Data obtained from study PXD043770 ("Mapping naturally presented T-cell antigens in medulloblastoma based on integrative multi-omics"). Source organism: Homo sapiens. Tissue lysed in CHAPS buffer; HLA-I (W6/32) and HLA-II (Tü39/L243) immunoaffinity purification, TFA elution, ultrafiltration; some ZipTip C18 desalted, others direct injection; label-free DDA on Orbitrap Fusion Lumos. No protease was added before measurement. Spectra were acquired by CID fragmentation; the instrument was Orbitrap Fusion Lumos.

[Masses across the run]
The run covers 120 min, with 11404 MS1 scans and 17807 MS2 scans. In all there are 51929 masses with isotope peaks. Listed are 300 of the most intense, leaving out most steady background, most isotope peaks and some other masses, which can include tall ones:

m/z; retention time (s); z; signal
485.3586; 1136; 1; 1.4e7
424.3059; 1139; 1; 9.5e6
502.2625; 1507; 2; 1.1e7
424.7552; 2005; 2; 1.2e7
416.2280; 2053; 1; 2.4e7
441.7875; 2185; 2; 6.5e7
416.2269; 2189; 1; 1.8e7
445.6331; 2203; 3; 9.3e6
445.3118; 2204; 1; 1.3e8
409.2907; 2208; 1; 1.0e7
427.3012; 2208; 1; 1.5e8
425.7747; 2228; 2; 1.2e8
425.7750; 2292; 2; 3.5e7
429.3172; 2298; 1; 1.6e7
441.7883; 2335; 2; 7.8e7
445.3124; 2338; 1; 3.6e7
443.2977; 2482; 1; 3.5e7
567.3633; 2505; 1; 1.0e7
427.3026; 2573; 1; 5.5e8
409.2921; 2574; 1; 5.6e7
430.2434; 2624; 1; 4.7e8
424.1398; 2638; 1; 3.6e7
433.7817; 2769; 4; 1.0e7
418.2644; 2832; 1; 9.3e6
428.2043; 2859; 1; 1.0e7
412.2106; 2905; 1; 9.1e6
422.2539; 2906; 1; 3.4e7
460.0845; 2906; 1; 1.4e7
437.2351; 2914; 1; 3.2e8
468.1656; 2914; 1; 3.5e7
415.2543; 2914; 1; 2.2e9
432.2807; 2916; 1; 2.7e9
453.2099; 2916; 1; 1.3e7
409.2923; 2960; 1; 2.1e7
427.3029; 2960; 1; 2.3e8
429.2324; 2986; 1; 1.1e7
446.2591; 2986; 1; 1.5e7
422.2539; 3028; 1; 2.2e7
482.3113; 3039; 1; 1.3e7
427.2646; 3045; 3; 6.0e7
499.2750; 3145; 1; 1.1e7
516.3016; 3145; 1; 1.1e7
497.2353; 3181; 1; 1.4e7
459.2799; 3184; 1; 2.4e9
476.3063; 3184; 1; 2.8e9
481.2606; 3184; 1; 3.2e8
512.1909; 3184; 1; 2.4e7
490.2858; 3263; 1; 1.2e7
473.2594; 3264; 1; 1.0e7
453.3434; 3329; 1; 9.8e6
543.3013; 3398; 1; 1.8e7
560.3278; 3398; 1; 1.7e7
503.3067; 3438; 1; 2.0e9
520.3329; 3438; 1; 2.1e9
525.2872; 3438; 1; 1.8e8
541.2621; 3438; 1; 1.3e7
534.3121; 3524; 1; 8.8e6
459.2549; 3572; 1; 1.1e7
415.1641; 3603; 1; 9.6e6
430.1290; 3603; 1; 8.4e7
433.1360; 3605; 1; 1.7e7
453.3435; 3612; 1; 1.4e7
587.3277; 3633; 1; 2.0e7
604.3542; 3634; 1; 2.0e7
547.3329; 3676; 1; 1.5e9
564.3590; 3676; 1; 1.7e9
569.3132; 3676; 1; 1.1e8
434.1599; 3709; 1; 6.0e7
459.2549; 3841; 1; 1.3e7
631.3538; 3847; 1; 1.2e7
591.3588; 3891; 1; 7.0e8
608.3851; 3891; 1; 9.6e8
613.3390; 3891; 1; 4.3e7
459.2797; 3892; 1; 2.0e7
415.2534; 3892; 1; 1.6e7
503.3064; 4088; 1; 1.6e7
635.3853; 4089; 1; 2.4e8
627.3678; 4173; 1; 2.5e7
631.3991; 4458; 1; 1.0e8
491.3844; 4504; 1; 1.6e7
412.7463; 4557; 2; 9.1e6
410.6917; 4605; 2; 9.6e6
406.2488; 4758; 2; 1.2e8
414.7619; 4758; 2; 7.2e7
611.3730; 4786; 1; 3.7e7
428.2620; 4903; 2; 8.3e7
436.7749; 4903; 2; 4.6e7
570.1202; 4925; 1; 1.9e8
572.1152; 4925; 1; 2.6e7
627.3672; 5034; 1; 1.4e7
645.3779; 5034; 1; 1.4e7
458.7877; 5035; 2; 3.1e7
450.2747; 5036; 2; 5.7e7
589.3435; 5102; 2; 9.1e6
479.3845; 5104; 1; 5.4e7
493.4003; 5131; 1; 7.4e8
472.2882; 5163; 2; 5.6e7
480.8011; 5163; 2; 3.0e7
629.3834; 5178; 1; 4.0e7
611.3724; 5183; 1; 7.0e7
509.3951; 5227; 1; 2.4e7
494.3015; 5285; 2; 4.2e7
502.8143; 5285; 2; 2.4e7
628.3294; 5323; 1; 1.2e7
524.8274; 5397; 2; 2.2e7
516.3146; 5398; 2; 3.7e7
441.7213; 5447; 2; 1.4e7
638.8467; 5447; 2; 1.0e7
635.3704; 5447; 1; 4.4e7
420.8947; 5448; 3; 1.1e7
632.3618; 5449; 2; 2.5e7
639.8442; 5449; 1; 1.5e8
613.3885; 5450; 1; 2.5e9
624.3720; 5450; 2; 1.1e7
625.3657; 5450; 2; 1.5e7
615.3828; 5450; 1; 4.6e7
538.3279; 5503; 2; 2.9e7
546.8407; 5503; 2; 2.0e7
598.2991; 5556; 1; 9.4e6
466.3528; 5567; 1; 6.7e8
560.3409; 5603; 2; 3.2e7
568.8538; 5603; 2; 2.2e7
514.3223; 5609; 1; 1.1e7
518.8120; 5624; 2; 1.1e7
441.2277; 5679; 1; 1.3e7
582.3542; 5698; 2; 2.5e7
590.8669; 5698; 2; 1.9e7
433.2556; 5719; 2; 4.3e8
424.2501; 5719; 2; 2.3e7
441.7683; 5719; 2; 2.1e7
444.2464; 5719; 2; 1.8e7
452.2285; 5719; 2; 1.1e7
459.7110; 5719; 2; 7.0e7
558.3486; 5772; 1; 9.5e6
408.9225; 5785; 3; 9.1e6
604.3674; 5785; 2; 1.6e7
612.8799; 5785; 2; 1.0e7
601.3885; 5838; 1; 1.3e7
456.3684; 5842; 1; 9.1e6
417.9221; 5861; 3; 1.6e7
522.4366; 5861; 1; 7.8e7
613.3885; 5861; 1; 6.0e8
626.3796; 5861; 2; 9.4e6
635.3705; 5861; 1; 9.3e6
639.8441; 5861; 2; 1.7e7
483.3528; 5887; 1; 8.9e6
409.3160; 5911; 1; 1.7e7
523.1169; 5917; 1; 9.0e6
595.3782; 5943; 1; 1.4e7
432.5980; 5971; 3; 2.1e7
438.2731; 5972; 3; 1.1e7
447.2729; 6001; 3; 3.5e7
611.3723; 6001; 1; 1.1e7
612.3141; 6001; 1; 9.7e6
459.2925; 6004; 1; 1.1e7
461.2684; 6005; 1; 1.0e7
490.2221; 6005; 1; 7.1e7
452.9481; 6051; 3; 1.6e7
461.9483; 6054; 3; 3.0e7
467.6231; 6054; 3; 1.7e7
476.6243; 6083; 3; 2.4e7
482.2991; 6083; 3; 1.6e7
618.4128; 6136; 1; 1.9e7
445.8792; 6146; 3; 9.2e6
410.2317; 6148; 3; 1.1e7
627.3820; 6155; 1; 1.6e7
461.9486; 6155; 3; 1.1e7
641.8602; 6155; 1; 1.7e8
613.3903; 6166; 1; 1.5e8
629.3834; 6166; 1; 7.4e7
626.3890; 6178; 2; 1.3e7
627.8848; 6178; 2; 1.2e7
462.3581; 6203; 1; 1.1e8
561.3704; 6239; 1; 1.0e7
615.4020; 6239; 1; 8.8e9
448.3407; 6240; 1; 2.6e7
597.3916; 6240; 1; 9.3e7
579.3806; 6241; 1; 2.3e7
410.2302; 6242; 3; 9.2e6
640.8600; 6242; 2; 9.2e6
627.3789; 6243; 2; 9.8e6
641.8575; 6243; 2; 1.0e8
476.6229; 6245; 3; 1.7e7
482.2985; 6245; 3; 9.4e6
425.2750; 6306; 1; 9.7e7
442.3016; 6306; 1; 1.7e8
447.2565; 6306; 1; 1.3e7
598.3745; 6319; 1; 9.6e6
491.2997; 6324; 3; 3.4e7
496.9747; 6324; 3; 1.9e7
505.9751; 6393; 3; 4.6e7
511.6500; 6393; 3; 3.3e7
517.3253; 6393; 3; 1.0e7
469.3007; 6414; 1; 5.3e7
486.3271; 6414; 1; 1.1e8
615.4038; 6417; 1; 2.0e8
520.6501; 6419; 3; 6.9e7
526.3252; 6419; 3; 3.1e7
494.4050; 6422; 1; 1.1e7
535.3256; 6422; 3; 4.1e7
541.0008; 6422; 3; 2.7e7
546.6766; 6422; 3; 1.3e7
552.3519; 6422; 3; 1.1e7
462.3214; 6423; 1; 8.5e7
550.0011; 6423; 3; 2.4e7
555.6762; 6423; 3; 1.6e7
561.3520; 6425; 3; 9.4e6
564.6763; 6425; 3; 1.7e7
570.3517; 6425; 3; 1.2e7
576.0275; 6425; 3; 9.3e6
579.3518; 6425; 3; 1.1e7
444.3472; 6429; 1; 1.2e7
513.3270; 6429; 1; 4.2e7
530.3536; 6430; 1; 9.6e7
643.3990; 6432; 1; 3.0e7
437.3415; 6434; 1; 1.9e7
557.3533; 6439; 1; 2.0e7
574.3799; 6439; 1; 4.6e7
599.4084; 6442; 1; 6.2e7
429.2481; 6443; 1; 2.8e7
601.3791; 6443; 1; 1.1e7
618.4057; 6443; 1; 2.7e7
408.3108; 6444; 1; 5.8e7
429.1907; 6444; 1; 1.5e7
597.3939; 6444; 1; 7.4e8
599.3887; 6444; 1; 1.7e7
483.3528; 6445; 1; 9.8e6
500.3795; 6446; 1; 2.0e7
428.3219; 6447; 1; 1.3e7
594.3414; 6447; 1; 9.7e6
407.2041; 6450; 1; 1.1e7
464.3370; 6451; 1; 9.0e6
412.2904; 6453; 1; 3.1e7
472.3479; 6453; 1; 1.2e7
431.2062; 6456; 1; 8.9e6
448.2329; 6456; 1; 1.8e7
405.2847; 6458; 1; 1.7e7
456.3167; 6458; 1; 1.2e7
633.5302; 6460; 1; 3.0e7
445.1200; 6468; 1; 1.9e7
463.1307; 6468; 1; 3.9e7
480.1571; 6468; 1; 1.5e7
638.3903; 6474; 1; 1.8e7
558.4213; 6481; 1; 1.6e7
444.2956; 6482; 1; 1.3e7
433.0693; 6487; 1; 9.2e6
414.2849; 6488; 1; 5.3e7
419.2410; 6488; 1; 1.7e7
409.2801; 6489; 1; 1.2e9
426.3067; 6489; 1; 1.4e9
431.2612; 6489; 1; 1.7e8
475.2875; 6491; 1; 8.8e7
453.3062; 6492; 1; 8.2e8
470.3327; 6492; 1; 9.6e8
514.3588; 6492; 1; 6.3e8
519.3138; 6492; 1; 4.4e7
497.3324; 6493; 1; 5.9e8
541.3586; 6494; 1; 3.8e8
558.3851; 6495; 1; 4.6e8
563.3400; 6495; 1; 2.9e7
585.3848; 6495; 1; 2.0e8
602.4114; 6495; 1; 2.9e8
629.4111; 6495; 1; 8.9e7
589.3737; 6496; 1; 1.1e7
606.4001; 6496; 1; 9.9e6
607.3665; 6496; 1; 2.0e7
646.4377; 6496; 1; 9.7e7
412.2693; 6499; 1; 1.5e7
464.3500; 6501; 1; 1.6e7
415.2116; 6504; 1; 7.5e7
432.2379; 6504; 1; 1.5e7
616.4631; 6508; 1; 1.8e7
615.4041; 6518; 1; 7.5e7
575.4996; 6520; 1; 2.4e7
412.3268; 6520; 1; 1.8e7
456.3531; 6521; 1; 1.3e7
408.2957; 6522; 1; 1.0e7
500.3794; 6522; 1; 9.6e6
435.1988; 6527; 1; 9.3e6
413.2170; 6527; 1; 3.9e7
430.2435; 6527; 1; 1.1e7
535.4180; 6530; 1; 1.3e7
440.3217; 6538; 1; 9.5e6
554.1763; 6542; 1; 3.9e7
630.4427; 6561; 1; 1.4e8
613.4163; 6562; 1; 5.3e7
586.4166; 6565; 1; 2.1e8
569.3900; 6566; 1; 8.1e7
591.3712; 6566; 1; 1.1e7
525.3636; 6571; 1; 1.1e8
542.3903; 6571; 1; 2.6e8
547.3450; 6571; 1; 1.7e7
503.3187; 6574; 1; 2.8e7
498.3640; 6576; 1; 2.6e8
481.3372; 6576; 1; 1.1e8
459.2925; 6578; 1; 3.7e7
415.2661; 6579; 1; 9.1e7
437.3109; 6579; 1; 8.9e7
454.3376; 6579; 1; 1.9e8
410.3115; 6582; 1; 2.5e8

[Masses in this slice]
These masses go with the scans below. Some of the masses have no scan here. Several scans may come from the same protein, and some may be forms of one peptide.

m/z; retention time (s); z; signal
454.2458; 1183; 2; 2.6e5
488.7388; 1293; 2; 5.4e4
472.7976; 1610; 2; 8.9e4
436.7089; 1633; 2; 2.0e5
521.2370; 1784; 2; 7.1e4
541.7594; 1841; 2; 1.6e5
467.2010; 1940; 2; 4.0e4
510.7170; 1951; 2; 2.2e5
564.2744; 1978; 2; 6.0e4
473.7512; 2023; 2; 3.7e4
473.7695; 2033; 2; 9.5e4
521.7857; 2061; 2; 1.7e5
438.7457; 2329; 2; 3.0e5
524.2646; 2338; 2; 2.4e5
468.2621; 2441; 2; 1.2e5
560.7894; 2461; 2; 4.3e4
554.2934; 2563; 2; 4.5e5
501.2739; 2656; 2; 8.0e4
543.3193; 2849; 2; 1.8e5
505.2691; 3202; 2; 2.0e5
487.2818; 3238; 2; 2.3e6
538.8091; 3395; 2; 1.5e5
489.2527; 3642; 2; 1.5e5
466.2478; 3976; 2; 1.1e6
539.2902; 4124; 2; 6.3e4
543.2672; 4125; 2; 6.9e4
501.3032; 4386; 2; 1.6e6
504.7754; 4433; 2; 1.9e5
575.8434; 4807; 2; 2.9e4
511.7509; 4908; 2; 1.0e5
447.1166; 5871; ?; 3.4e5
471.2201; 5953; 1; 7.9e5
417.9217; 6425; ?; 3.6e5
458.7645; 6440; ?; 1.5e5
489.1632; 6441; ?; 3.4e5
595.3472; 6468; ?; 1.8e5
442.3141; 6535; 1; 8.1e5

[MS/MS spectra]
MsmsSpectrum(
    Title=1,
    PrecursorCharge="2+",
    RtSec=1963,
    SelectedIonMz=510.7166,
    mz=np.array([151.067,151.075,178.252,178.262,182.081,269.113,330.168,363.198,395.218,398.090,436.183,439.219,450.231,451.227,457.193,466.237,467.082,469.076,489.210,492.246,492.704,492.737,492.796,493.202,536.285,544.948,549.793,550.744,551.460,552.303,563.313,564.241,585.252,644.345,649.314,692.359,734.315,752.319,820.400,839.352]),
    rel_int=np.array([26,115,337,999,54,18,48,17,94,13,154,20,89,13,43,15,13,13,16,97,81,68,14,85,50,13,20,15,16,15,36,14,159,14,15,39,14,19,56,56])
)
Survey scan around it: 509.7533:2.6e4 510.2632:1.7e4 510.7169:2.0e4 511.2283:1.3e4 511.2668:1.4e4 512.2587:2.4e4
Suggested sequence: SQGYAGSTSY
Confidence: fairly confident
Competing matches: none close
Protein: Homeobox protein OTX2 (OTX2, P32243)
Peak annotations: 182.081 (y1) | 269.113 (y2) | 457.193 (y4) | 585.252 (y6) | 436.183 (b4) | 564.241 (b6) | 752.319 (b8) | 839.352 (b9) | 489.210 (b5-18) | 734.315 (b8-18)

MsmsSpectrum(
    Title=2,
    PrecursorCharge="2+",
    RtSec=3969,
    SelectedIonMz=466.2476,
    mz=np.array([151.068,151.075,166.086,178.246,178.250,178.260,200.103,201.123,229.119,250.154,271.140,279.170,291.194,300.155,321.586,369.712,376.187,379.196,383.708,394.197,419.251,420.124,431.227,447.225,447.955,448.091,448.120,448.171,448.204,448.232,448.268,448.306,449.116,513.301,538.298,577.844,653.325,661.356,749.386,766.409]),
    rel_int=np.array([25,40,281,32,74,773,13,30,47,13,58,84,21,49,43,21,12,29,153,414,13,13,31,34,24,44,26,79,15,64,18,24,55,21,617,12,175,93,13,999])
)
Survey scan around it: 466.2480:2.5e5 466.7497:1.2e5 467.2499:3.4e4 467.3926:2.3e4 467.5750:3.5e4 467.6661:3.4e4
Suggested sequence: AQAPVADIF
Confidence: fairly confident
Competing matches: none close
Protein: Integrin alpha-IIb (ITGA2B, P08514)
Peak annotations: 166.086 (y1) | 279.170 (y2) | 394.197 (y3) | 661.356 (y6) | 200.103 (b2) | 271.140 (b3) | 538.298 (b6) | 653.325 (b7) | 766.409 (b8) | 376.187 (y3-18) | 447.225 (y4-18) | 749.386 (b8-17) | 201.123 (DI-28 internal) | 229.119 (DI internal) | 300.155 (ADI internal)

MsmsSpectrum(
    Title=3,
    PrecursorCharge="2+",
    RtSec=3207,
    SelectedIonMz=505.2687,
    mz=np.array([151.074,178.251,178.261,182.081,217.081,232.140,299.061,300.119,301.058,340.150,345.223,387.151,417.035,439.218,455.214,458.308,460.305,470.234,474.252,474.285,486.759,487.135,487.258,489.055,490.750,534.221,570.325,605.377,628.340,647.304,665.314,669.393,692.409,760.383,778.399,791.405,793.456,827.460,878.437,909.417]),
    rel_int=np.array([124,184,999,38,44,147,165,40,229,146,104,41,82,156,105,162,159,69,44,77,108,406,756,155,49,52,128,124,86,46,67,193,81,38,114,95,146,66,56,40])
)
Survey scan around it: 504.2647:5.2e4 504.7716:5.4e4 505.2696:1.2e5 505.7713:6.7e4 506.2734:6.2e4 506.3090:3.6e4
Suggested sequence: DTTSFLIGR
Confidence: confident
Competing matches: none close
Protein: Low-density lipoprotein receptor-related protein 1B (LRP1B, Q9NZR2)
Peak annotations: 232.140 (y2) | 345.223 (y3) | 458.308 (y4) | 605.377 (y5) | 692.409 (y6) | 793.456 (y7) | 217.081 (b2) | 665.314 (b6) | 778.399 (b7) | 300.119 (b3-18) | 387.151 (b4-18) | 534.221 (b5-18) | 647.304 (b6-18) | 760.383 (b7-18)

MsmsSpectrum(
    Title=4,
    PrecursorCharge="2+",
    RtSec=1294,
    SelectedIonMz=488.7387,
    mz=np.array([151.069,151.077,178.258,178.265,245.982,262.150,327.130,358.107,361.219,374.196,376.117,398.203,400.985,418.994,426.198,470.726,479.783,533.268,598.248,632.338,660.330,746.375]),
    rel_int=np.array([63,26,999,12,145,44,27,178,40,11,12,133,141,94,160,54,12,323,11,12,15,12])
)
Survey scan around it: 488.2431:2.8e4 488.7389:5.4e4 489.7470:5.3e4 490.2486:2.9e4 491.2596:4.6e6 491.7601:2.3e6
Suggested sequence: unknown

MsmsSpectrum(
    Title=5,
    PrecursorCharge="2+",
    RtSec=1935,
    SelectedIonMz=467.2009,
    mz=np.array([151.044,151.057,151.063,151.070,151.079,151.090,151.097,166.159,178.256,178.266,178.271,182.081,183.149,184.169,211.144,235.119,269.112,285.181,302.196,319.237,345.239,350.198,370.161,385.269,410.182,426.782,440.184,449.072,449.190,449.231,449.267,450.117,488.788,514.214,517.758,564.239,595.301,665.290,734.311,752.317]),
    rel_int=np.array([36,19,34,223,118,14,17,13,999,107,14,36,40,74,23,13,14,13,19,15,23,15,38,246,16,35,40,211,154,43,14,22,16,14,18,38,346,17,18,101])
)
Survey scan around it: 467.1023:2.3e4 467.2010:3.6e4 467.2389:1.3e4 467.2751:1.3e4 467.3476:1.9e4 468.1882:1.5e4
Relative to scan 1, this peptide measures about 87.03 Da lighter. Recurring here: that scan's y1 and y2. Moved by the same mass: scan 1's b8 to 665.290 (b7 here), b9 to 752.317 (b8 here), y4 to 370.161 (y3 here).
Suggested sequence: QGYAGSTSY
Confidence: leaning
Competing matches: FNSQSTSY (doubtful)
Protein: Homeobox protein OTX2 (OTX2, P32243), if the peptide is right
Peak annotations for the first candidate: 182.081 (y1) | 269.112 (y2) | 370.161 (y3) | 514.214 (y5) | 564.239 (b6) | 665.290 (b7) | 752.317 (b8) | 734.311 (b8-18)

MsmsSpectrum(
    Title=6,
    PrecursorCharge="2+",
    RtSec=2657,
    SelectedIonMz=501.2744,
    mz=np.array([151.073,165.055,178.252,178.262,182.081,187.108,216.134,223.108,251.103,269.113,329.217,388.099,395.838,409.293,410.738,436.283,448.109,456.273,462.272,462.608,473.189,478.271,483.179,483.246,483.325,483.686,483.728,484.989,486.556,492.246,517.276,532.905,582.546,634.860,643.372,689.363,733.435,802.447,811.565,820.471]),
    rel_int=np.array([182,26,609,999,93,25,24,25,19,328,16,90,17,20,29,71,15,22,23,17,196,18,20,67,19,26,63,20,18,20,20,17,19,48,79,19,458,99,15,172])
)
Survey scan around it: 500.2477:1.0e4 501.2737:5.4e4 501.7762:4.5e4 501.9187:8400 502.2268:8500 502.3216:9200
Suggested sequence: AQIVHAISY
Confidence: confident
Competing matches: none close
Protein: SNF-related serine/threonine-protein kinase (SNRK, Q9NRH2)
Peak annotations: 182.081 (y1) | 269.113 (y2) | 689.363 (y6) | 802.447 (y7) | 733.435 (b7) | 820.471 (b8) | 410.738 (b8(2+)) | 251.103 (y2-18)

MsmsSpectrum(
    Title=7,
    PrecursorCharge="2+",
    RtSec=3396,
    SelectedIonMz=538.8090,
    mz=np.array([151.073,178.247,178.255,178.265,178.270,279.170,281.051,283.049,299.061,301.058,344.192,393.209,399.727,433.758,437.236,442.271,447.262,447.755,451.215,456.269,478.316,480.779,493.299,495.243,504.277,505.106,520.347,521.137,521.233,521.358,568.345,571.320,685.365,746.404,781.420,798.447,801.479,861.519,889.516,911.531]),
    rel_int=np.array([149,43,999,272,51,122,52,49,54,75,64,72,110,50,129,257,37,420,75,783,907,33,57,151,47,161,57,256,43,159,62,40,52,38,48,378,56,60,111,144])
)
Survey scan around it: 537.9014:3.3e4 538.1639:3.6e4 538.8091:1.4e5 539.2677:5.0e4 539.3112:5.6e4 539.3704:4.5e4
Suggested sequence: SQKNINLIF
Confidence: confident
Competing matches: none close
Protein: Integrin beta-3 (ITGB3, P05106)
Peak annotations: 279.170 (y2) | 861.519 (y7) | 344.192 (b3) | 571.320 (b5) | 685.365 (b6) | 798.447 (b7) | 399.727 (b7(2+)) | 911.531 (b8) | 456.269 (b8(2+)) | 781.420 (b7-17) | 447.262 (b8-18(2+)) | 447.755 (b8-17(2+))

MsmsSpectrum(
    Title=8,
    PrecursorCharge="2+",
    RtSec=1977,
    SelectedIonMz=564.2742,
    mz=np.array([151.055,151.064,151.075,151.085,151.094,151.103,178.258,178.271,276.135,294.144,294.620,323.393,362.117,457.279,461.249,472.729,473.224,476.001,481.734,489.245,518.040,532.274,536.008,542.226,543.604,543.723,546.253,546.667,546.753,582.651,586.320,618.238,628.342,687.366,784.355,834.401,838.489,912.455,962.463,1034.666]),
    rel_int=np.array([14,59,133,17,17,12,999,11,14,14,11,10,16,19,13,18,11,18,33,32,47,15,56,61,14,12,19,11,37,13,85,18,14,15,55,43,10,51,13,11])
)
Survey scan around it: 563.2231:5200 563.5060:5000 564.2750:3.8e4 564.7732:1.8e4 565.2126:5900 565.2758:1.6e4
Suggested sequence: SQKIETM[+15.9949]QF
Confidence: confident
Competing matches: none close
Protein: A-kinase anchor protein 9 (AKAP9, Q99996)
Peak annotations: 294.144 (y2) | 542.226 (y4) | 784.355 (y6) | 912.455 (y7) | 457.279 (b4) | 586.320 (b5) | 687.366 (b6) | 834.401 (b7) | 962.463 (b8) | 481.734 (b8(2+)) | 276.135 (y2-18) | 472.729 (b8-18(2+)) | 473.224 (b8-17(2+)) | 532.274 (parent-64(2+))

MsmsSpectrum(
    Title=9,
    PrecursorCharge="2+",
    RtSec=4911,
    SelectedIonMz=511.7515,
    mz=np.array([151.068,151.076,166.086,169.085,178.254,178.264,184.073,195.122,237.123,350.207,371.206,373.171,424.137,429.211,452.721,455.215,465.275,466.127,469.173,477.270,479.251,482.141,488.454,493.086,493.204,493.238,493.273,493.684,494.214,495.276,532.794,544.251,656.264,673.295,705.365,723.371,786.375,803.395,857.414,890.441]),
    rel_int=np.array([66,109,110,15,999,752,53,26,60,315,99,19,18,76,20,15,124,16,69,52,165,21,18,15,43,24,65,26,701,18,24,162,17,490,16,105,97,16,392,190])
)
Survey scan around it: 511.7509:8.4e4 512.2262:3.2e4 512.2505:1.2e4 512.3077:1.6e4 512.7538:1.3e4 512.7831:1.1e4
Suggested sequence: GQNPFELAF
Confidence: confident
Competing matches: none close
Protein: MAP kinase-interacting serine/threonine-protein kinase 2 (MKNK2, Q9HBH9)
Peak annotations: 166.086 (y1) | 237.123 (y2) | 350.207 (y3) | 479.251 (y4) | 723.371 (y6) | 544.251 (b5) | 673.295 (b6) | 786.375 (b7) | 857.414 (b8) | 705.365 (y6-18) | 656.264 (b6-17)

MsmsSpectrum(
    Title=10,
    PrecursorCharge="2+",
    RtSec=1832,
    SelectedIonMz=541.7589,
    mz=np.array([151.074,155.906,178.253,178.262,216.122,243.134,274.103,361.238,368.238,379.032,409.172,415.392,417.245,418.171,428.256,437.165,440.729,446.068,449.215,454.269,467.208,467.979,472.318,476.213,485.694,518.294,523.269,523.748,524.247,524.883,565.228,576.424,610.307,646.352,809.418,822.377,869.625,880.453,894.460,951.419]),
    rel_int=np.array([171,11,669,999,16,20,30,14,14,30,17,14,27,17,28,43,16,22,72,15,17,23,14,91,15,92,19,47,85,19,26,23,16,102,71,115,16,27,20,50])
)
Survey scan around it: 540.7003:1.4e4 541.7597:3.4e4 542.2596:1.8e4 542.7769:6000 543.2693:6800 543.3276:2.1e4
Suggested sequence: SDAYQTREI
Confidence: confident
Competing matches: none close
Protein: A-kinase anchor protein 9 (AKAP9, Q99996)
Peak annotations: 417.245 (y3) | 518.294 (y4) | 646.352 (y5) | 809.418 (y6) | 880.453 (y7) | 440.729 (y7(2+)) | 274.103 (b3) | 437.165 (b4) | 565.228 (b5) | 822.377 (b7) | 951.419 (b8) | 476.213 (b8(2+)) | 243.134 (y2-18) | 467.208 (b8-18(2+)) | 409.172 (a4)

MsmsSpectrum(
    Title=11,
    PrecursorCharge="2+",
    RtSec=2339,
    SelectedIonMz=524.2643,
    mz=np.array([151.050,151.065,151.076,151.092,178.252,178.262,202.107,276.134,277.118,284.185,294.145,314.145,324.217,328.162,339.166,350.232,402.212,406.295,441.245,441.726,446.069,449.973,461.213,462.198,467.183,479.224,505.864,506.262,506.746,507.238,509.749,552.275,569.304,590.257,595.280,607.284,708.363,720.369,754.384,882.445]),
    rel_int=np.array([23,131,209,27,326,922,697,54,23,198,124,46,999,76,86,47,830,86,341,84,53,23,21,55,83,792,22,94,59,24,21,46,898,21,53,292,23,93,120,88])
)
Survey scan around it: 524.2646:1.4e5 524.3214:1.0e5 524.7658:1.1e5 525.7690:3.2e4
Suggested sequence: AQQLQGQQF
Confidence: confident
Competing matches: none close
Protein: Zyxin (ZYX, Q15942)
Peak annotations: 294.145 (y2) | 479.224 (y4) | 607.284 (y5) | 720.369 (y6) | 328.162 (b3) | 441.245 (b4) | 569.304 (b5) | 754.384 (b7) | 882.445 (b8) | 276.134 (y2-18) | 277.118 (y2-17) | 461.213 (y4-18) | 462.198 (y4-17) | 590.257 (y5-17) | 552.275 (b5-17) | 314.145 (QGQ internal)

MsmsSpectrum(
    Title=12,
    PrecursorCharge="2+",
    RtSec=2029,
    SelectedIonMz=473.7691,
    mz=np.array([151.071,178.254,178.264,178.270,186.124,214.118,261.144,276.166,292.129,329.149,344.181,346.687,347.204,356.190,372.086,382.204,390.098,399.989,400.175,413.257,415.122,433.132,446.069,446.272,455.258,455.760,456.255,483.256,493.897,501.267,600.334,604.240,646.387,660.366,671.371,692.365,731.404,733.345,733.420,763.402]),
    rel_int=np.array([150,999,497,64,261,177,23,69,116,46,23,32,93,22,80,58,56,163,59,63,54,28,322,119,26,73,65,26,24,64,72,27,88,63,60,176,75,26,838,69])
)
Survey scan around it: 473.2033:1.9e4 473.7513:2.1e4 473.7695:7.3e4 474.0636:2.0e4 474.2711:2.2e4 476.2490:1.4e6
Suggested sequence: NVSSLVATR
Confidence: confident
Competing matches: none close
Protein: Adenomatous polyposis coli protein 2 (APC2, O95996)
Peak annotations: 276.166 (y2) | 347.204 (y3) | 446.272 (y4) | 646.387 (y6) | 733.420 (y7) | 214.118 (b2) | 501.267 (b5) | 600.334 (b6) | 671.371 (b7) | 483.256 (b5-18) | 186.124 (a2)

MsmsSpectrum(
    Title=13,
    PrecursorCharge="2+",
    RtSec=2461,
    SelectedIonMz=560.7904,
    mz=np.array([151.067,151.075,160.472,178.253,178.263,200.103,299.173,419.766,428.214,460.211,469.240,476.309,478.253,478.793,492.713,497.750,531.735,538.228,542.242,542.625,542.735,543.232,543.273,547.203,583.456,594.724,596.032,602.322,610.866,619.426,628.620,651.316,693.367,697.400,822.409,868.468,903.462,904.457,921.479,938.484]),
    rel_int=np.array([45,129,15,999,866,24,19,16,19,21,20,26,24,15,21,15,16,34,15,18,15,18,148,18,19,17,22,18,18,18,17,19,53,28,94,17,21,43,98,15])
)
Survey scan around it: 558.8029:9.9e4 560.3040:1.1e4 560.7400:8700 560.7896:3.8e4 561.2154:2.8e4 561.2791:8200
Suggested sequence: AQVELRGNSF
Confidence: confident
Competing matches: none close
Protein: Integrin alpha-IIb (ITGA2B, P08514)
Peak annotations: 693.367 (y6) | 822.409 (y7) | 921.479 (y8) | 200.103 (b2) | 299.173 (b3) | 428.214 (b4) | 697.400 (b6) | 868.468 (b8) | 478.253 (b9(2+)) | 903.462 (y8-18) | 904.457 (y8-17)

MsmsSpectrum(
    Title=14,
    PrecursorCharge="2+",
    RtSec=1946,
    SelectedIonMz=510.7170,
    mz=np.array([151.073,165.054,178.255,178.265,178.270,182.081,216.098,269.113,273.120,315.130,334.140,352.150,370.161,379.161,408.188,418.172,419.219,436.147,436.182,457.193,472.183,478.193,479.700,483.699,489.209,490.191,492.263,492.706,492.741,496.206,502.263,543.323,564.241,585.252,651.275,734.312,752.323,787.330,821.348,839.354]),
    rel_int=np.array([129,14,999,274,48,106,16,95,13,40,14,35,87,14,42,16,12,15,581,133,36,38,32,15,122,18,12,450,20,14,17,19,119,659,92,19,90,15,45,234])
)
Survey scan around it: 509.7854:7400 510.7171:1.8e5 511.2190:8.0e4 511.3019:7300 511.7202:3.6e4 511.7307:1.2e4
Same precursor as scan 1 and at about the same time. Recurring here: that scan's b4, b6, b8, b9, y1, y2, y4 and y6.
Suggested sequence: SQGYAGSTSY
Confidence: confident
Competing matches: none close
Protein: Homeobox protein OTX2 (OTX2, P32243)
Peak annotations: 182.081 (y1) | 269.113 (y2) | 370.161 (y3) | 457.193 (y4) | 585.252 (y6) | 216.098 (b2) | 273.120 (b3) | 436.182 (b4) | 564.241 (b6) | 651.275 (b7) | 752.323 (b8) | 839.354 (b9) | 352.150 (y3-18) | 496.206 (y5-18) | 787.330 (y8-18) | 418.172 (b4-18) | 489.209 (b5-18) | 490.191 (b5-17) | 734.312 (b8-18) | 821.348 (b9-18) | 408.188 (a4) | 379.161 (YAGS internal)

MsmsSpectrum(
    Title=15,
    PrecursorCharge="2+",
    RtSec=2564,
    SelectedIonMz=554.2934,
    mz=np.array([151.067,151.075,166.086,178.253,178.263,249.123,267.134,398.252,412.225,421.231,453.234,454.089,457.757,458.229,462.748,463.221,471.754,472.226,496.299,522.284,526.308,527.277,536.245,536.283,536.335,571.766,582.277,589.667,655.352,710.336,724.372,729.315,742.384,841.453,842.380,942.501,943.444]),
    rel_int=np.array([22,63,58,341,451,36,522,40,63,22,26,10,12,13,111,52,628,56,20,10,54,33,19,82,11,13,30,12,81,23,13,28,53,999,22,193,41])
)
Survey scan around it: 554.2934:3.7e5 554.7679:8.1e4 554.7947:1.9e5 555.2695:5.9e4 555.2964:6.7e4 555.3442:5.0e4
Suggested sequence: RQIQESVTF
Confidence: confident
Competing matches: none close
Protein: Ankyrin-2 (ANK2, Q01484)
Peak annotations: 166.086 (y1) | 267.134 (y2) | 453.234 (y4) | 582.277 (y5) | 710.336 (y6) | 398.252 (b3) | 526.308 (b4) | 655.352 (b5) | 742.384 (b6) | 841.453 (b7) | 421.231 (b7(2+)) | 942.501 (b8) | 471.754 (b8(2+)) | 249.123 (y2-18) | 724.372 (b6-18) | 412.225 (b7-18(2+)) | 462.748 (b8-18(2+))

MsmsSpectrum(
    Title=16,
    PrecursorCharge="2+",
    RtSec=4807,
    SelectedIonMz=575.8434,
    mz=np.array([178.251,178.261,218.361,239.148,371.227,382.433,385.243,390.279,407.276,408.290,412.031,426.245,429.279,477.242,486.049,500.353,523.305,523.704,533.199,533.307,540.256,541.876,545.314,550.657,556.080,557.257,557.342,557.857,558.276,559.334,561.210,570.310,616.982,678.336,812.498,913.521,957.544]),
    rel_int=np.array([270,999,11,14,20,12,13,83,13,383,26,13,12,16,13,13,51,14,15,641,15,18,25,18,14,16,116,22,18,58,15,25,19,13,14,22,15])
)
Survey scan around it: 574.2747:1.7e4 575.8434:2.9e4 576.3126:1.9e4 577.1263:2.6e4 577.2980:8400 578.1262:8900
Suggested sequence: unidentified

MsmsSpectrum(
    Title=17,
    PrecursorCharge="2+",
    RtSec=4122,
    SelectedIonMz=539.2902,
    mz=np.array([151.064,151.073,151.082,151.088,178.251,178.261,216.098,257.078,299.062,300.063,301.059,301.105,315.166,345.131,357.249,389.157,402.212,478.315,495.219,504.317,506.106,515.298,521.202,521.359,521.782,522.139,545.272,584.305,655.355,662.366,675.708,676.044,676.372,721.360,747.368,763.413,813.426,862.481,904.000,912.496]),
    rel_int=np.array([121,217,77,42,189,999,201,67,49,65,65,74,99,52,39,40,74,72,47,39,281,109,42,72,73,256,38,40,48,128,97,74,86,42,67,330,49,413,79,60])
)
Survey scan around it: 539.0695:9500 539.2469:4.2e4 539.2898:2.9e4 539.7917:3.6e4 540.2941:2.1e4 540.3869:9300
Suggested sequence: SQVTFLHVF
Confidence: confident
Competing matches: none close
Protein: Very long chain fatty acid elongase 7 (ELOVL7, A1L3X0)
Peak annotations: 402.212 (y3) | 515.298 (y4) | 662.366 (y5) | 763.413 (y6) | 862.481 (y7) | 216.098 (b2) | 315.166 (b3) | 676.372 (b6) | 813.426 (b7) | 912.496 (b8) | 545.272 (b5-18)

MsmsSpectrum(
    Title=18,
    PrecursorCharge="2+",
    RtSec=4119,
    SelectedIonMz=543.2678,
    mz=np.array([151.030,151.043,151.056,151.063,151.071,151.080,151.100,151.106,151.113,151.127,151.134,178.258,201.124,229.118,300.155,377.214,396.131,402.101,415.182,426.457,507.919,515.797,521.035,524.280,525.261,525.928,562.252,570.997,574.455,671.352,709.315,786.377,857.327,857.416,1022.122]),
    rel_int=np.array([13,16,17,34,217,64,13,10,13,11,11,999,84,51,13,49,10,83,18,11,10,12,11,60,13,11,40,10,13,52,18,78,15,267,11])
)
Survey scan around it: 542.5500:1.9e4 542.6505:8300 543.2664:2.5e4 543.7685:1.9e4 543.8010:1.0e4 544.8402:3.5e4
Suggested sequence: DIADFFTTR
Confidence: confident
Competing matches: none close
Protein: RIPOR family member 3 (RIPOR3, Q96MK2)
Peak annotations: 377.214 (y3) | 524.280 (y4) | 671.352 (y5) | 786.377 (y6) | 857.416 (y7) | 229.118 (b2) | 300.155 (b3) | 415.182 (b4) | 562.252 (b5) | 709.315 (b6) | 201.124 (a2)

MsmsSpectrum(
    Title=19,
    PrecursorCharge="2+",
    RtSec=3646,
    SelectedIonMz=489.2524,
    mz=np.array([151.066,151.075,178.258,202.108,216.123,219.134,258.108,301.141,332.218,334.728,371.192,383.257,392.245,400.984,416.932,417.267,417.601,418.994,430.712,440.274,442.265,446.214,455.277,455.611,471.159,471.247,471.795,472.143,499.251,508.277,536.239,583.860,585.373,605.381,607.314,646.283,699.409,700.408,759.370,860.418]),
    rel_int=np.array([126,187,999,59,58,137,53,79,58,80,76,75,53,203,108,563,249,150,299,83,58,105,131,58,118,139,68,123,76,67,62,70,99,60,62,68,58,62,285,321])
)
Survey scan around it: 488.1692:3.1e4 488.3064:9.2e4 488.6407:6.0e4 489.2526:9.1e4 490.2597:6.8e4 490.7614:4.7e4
Suggested sequence: DAALQM[+15.9949]ITV
Confidence: confident
Competing matches: none close
Protein: Cytoplasmic dynein 2 heavy chain 1 (DYNC2H1, Q8NCM8)
Peak annotations: 219.134 (y2) | 332.218 (y3) | 607.314 (y5) | 258.108 (b3) | 371.192 (b4) | 499.251 (b5) | 646.283 (b6) | 759.370 (b7) | 860.418 (b8)

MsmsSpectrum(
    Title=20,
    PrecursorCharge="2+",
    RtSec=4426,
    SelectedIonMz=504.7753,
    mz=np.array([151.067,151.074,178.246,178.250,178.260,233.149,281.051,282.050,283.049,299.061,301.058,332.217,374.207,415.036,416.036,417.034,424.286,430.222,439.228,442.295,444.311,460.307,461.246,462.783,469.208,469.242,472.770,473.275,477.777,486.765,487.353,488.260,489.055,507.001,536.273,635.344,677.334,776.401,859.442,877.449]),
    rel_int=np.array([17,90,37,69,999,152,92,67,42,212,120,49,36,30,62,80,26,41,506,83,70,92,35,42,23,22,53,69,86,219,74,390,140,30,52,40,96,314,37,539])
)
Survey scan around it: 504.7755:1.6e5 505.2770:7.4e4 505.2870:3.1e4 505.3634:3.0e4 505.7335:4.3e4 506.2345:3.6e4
Suggested sequence: LPYVGM[+15.9949]VTI
Confidence: confident
Competing matches: none close
Protein: Signal peptidase complex catalytic subunit SEC11C (SEC11C, Q9BY50)
Peak annotations: 233.149 (y2) | 332.217 (y3) | 536.273 (y5) | 635.344 (y6) | 374.207 (b3) | 473.275 (b4) | 677.334 (b6) | 776.401 (b7) | 877.449 (b8) | 461.246 (y4-18) | 859.442 (b8-18)

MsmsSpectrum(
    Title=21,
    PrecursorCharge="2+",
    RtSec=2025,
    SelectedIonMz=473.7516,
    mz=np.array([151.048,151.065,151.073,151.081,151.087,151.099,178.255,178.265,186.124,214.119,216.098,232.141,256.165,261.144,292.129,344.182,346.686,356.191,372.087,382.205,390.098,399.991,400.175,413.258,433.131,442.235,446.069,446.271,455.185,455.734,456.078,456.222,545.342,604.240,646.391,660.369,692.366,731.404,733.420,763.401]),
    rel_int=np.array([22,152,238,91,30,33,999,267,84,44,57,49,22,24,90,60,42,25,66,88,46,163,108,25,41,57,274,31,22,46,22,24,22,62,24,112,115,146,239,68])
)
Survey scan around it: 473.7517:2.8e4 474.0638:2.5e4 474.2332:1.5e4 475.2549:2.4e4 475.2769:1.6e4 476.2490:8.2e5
Suggested sequence: NTADSLIGR
Confidence: fairly confident
Competing matches: none close
Protein: Protein FAM135A (FAM135A, Q9P2D6)
Peak annotations: 232.141 (y2) | 545.342 (y5) | 660.369 (y6) | 731.404 (y7) | 216.098 (b2)

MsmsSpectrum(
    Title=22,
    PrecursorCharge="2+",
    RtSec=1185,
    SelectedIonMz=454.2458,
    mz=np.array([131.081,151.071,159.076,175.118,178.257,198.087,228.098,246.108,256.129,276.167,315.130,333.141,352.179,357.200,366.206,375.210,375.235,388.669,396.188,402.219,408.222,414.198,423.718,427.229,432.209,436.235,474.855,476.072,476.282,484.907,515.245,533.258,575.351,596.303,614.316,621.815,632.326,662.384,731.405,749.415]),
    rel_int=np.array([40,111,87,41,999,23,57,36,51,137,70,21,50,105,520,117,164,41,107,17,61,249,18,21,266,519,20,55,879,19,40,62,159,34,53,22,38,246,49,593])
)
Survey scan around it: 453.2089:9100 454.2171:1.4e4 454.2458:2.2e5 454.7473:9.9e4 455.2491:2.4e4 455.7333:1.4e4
Suggested sequence: SASSVTVTR
Confidence: confident
Competing matches: none close
Protein: Prelamin-A/C (LMNA, P02545)
Peak annotations: 175.118 (y1) | 276.167 (y2) | 375.235 (y3) | 476.282 (y4) | 575.351 (y5) | 662.384 (y6) | 749.415 (y7) | 375.210 (y7(2+)) | 159.076 (b2) | 246.108 (b3) | 333.141 (b4) | 432.209 (b5) | 533.258 (b6) | 632.326 (b7) | 731.405 (y7-18) | 366.206 (y7-18(2+)) | 402.219 (y8-17(2+)) | 228.098 (b3-18) | 315.130 (b4-18) | 414.198 (b5-18) | 515.245 (b6-18) | 614.316 (b7-18) | 131.081 (a2)

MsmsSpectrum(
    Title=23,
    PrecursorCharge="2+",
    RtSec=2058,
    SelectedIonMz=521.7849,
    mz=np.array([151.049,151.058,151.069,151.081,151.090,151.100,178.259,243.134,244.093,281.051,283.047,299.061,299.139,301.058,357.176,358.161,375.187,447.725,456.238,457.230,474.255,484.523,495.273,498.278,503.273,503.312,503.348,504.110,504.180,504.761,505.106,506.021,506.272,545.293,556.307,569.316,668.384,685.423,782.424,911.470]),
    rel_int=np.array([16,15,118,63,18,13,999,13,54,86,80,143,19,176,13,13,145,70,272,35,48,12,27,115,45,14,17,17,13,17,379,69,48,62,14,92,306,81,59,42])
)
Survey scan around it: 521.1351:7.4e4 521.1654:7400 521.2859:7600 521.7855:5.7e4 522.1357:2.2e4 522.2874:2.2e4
Suggested sequence: RQNVAVNEL
Confidence: confident
Competing matches: none close
Protein: Zyxin (ZYX, Q15942)
Peak annotations: 375.187 (y3) | 474.255 (y4) | 545.293 (y5) | 498.278 (b4) | 569.316 (b5) | 668.384 (b6) | 782.424 (b7) | 911.470 (b8) | 456.238 (b8(2+)) | 243.134 (y2-18) | 357.176 (y3-18) | 358.161 (y3-17) | 457.230 (y4-17) | 447.725 (b8-17(2+))

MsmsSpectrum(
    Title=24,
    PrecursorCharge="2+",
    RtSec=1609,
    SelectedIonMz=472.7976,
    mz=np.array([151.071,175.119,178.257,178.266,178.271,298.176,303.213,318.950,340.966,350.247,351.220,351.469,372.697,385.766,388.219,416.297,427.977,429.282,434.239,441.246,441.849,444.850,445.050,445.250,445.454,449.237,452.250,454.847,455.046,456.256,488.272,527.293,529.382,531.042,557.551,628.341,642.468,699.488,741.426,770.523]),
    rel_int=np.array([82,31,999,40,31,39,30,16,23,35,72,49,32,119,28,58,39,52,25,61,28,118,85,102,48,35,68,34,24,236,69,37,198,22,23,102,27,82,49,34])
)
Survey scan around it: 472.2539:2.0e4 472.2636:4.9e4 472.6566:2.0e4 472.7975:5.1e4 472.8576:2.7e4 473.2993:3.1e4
Suggested sequence: GTSGLILKR
Confidence: fairly confident
Competing matches: none close
Protein: Inositol-trisphosphate 3-kinase A (ITPKA, P23677)
Peak annotations: 175.119 (y1) | 303.213 (y2) | 416.297 (y3) | 529.382 (y4) | 642.468 (y5) | 699.488 (y6) | 350.247 (y6(2+))

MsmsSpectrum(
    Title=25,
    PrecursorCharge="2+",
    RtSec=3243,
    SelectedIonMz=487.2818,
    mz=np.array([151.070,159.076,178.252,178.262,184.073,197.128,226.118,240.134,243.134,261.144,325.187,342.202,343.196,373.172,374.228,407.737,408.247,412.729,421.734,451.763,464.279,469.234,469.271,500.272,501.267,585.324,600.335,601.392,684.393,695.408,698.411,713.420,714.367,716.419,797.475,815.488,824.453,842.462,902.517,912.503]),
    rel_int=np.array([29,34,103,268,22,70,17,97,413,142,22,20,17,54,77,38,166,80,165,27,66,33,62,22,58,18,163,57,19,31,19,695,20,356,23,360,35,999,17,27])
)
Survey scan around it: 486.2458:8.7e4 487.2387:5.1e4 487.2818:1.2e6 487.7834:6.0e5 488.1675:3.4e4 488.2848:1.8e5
Suggested sequence: ASVDKVLEL
Confidence: confident
Competing matches: none close
Protein: Heterogeneous nuclear ribonucleoprotein D-like (HNRNPDL, O14979)
Peak annotations: 261.144 (y2) | 374.228 (y3) | 601.392 (y5) | 716.419 (y6) | 815.488 (y7) | 408.247 (y7(2+)) | 902.517 (y8) | 451.763 (y8(2+)) | 159.076 (b2) | 373.172 (b4) | 501.267 (b5) | 600.335 (b6) | 713.420 (b7) | 842.462 (b8) | 421.734 (b8(2+)) | 243.134 (y2-18) | 698.411 (y6-18) | 797.475 (y7-18) | 240.134 (b3-18) | 695.408 (b7-18) | 824.453 (b8-18) | 412.729 (b8-18(2+)) | 342.202 (VLE internal) | 343.196 (VDK internal)

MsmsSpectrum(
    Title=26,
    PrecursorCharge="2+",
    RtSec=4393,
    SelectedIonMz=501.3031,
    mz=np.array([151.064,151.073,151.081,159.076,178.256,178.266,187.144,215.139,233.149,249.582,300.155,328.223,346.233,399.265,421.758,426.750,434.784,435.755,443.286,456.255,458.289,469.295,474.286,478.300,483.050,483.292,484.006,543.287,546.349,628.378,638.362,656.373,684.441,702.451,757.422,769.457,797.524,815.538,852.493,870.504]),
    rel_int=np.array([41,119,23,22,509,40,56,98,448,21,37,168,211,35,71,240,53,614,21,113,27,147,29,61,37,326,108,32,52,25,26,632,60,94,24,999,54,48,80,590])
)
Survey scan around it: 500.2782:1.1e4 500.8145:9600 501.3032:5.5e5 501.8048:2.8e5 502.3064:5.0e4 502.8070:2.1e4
Suggested sequence: DALRSILTI
Confidence: confident
Competing matches: none close
Protein: Methionine--tRNA ligase, cytoplasmic (MARS1, P56192)
Peak annotations: 233.149 (y2) | 346.233 (y3) | 546.349 (y5) | 702.451 (y6) | 815.538 (y7) | 300.155 (b3) | 456.255 (b4) | 543.287 (b5) | 656.373 (b6) | 769.457 (b7) | 870.504 (b8) | 435.755 (b8(2+)) | 215.139 (y2-18) | 328.223 (y3-18) | 684.441 (y6-18) | 797.524 (y7-18) | 399.265 (y7-18(2+)) | 434.784 (y8-18(2+)) | 638.362 (b6-18) | 852.493 (b8-18) | 426.750 (b8-18(2+)) | 159.076 (a2) | 628.378 (a6)

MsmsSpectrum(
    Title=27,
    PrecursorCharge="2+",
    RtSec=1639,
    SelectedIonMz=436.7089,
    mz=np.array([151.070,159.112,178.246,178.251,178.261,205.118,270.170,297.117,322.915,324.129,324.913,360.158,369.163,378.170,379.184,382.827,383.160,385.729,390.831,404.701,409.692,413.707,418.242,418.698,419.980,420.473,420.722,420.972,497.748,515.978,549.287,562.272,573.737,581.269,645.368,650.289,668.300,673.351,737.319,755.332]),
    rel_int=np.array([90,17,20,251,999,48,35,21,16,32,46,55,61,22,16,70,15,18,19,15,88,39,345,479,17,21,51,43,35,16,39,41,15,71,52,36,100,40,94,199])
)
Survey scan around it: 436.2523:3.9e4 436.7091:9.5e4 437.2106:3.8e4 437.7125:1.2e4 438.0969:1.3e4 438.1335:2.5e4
Suggested sequence: DAHLGSSSV
Confidence: confident
Competing matches: none close
Protein: Torsin-1A-interacting protein 2 (TOR1AIP2, Q8NFQ8)
Peak annotations: 205.118 (y2) | 379.184 (y4) | 549.287 (y6) | 324.129 (b3) | 581.269 (b6) | 668.300 (b7) | 755.332 (b8) | 378.170 (b8(2+)) | 650.289 (b7-18) | 737.319 (b8-18) | 369.163 (b8-18(2+))

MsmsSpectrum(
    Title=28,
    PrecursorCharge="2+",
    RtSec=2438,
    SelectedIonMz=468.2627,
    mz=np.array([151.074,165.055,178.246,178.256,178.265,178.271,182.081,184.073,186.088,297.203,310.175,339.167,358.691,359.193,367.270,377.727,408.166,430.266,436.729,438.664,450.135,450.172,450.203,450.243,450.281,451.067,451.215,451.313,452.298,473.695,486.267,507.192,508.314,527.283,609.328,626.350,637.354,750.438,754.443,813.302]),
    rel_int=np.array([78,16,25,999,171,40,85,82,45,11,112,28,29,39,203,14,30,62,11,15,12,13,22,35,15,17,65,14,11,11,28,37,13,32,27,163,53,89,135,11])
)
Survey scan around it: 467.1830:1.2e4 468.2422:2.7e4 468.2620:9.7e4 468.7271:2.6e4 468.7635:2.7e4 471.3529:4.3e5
Suggested sequence: GQIEVVKY
Confidence: confident
Competing matches: none close
Protein: Serine/threonine-protein phosphatase 6 regulatory ankyrin repeat subunit C (ANKRD52, Q8NB46)
Peak annotations: 182.081 (y1) | 310.175 (y2) | 508.314 (y4) | 637.354 (y5) | 750.438 (y6) | 186.088 (b2) | 527.283 (b5) | 626.350 (b6) | 754.443 (b7) | 377.727 (b7(2+)) | 609.328 (b6-17)

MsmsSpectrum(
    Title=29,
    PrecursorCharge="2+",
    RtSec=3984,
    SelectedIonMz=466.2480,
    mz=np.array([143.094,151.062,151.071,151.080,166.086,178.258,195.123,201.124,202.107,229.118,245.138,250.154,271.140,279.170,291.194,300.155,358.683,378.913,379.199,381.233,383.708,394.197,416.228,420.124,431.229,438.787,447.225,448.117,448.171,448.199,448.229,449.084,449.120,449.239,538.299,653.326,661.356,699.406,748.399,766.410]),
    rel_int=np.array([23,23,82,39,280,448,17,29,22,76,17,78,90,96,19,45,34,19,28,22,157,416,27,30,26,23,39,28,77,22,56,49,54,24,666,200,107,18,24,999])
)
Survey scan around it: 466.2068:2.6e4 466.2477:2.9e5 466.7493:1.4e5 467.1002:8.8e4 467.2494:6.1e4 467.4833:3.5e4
The same precursor as scan 2 and at about the same time. Shared peaks include scan 2's b3, b6, b7, b8, y1, y2, y3 and y6.
Suggested sequence: AQAPVADIF
Confidence: leaning
Competing matches: AAAGPVADLF (doubtful)
Protein: Integrin alpha-IIb (ITGA2B, P08514), if the peptide is right
Peak annotations for the first candidate: 166.086 (y1) | 279.170 (y2) | 394.197 (y3) | 661.356 (y6) | 271.140 (b3) | 538.299 (b6) | 653.326 (b7) | 766.410 (b8) | 447.225 (y4-18) | 748.399 (b8-18) | 201.124 (DI-28 internal) | 229.118 (DI internal) | 300.155 (ADI internal)

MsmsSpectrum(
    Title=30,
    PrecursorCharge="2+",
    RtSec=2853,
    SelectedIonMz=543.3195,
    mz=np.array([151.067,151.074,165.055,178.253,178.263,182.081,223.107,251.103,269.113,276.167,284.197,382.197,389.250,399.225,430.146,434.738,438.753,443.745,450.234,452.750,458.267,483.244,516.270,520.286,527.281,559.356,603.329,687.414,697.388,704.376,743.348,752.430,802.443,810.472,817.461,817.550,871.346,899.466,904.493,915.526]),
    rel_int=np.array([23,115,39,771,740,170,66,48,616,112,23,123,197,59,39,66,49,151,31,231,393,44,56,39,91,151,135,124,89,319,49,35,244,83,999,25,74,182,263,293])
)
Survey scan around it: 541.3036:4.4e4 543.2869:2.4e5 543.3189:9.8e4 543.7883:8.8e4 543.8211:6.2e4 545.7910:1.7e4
Suggested sequence: AVIDQGLITR
Confidence: confident
Competing matches: none close
Protein: Uncharacterized protein C11orf98 (C11orf98, E9PRG8)
Peak annotations: 276.167 (y2) | 389.250 (y3) | 559.356 (y5) | 687.414 (y6) | 802.443 (y7) | 915.526 (y8) | 458.267 (y8(2+)) | 284.197 (b3) | 399.225 (b4) | 527.281 (b5) | 697.388 (b7) | 810.472 (b8)
Probably mixed in: SVM[+15.9949]RLTISY/2 at m/z 543.29, with 182.081 (y1) | 269.113 (y2) | 382.197 (y3) | 483.244 (y4) | 603.329 (b5) | 704.376 (b6) | 752.430 (y6) | 817.461 (b7) | 899.466 (y7) | 904.493 (b8)

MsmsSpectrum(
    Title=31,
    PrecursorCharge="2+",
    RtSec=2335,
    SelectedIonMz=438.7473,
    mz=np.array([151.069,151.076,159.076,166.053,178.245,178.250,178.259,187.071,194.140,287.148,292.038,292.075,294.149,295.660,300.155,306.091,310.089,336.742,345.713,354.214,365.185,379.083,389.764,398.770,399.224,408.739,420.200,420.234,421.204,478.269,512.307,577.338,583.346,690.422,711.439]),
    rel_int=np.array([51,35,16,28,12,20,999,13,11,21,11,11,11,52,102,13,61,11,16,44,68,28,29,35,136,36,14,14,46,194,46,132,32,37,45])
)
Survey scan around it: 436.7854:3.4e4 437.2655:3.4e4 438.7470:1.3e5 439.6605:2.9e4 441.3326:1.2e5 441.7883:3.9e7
Suggested sequence: DALVLAKM[+15.9949]
Confidence: confident
Competing matches: none close
Protein: Glycylpeptide N-tetradecanoyltransferase 1 (NMT1, P30419)
Peak annotations: 166.053 (y1) | 294.149 (y2) | 365.185 (y3) | 478.269 (y4) | 577.338 (y5) | 690.422 (y6) | 345.713 (y6(2+)) | 187.071 (b2) | 300.155 (b3) | 399.224 (b4) | 512.307 (b5) | 583.346 (b6) | 711.439 (b7) | 159.076 (a2)

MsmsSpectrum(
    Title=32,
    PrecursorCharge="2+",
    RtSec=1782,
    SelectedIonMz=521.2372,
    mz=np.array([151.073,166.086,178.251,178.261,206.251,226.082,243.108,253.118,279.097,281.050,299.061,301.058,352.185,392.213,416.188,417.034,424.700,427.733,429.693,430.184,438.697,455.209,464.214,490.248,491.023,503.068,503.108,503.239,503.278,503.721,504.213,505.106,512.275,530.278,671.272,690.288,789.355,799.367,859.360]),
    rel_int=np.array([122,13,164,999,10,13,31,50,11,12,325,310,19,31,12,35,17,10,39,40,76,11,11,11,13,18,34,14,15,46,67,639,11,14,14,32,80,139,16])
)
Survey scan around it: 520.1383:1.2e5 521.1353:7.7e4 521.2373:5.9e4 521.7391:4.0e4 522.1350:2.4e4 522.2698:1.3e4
Suggested sequence: NQKDGM[+15.9949]VSF
Confidence: confident
Competing matches: none close
Protein: COP9 signalosome complex subunit 3 (COPS3, Q9UNS2)
Peak annotations: 166.086 (y1) | 253.118 (y2) | 352.185 (y3) | 671.272 (y6) | 799.367 (y7) | 464.214 (y8(2+)) | 243.108 (b2) | 690.288 (b6) | 789.355 (b7) | 438.697 (b8(2+)) | 455.209 (y8-18(2+)) | 226.082 (b2-17) | 859.360 (b8-17) | 429.693 (b8-18(2+)) | 430.184 (b8-17(2+))

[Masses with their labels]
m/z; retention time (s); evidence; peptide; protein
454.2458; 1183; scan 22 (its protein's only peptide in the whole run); SASSVTVTR; LMNA (rests on one peptide)
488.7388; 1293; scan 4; unassigned; -
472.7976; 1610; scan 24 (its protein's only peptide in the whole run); GTSGLILKR; ITPKA (rests on one peptide)
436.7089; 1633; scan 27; DAHLGSSSV; TOR1AIP2
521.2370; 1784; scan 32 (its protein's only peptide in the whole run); NQKDGM[+15.9949]VSF; COPS3 (rests on one peptide)
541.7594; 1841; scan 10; SDAYQTREI; AKAP9
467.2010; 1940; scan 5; QGYAGSTSY (uncertain); OTX2, if the peptide is right
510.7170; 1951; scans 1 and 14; SQGYAGSTSY; OTX2
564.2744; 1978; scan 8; SQKIETM[+15.9949]QF; AKAP9
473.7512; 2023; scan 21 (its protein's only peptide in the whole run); NTADSLIGR; FAM135A (rests on one peptide)
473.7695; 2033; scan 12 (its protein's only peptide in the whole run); NVSSLVATR; APC2 (rests on one peptide)
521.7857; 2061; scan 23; RQNVAVNEL; ZYX
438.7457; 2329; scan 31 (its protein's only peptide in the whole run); DALVLAKM[+15.9949]; NMT1 (rests on one peptide)
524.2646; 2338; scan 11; AQQLQGQQF; ZYX
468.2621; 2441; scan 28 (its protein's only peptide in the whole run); GQIEVVKY; ANKRD52 (rests on one peptide)
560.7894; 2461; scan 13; AQVELRGNSF; ITGA2B
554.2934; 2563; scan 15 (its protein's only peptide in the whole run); RQIQESVTF; ANK2 (rests on one peptide)
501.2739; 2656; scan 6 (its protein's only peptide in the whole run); AQIVHAISY; SNRK (rests on one peptide)
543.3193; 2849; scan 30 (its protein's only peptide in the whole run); AVIDQGLITR; C11orf98 (rests on one peptide)
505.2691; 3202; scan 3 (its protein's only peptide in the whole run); DTTSFLIGR; LRP1B (rests on one peptide)
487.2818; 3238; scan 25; ASVDKVLEL; HNRNPDL
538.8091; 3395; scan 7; SQKNINLIF; ITGB3
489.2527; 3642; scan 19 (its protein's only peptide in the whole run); DAALQM[+15.9949]ITV; DYNC2H1 (rests on one peptide)
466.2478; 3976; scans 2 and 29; AQAPVADIF; ITGA2B
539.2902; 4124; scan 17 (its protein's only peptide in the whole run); SQVTFLHVF; ELOVL7 (rests on one peptide)
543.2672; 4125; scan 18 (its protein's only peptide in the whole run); DIADFFTTR; RIPOR3 (rests on one peptide)
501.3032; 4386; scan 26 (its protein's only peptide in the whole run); DALRSILTI; MARS1 (rests on one peptide)
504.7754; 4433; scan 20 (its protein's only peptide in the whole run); LPYVGM[+15.9949]VTI; SEC11C (rests on one peptide)
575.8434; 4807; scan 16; unassigned; -
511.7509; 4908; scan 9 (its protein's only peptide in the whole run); GQNPFELAF; MKNK2 (rests on one peptide)
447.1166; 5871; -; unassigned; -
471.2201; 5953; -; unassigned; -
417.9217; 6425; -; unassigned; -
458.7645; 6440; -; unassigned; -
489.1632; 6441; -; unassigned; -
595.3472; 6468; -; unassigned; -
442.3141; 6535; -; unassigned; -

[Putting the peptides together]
- Scans 2 and 13: 2 peptides of Integrin alpha-IIb (ITGA2B, P08514). These scans cover residues 227-235 and 777-786 of its 1039 residues. Scan 29 may belong here too.
- Scans 8 and 10: 2 peptides of A-kinase anchor protein 9 (AKAP9, Q99996). These scans cover residues 675-683 and 2892-2900 of its 3907 residues.
- Scans 11 and 23: 2 peptides of Zyxin (ZYX, Q15942). These scans cover residues 375-383 and 416-424 of its 572 residues.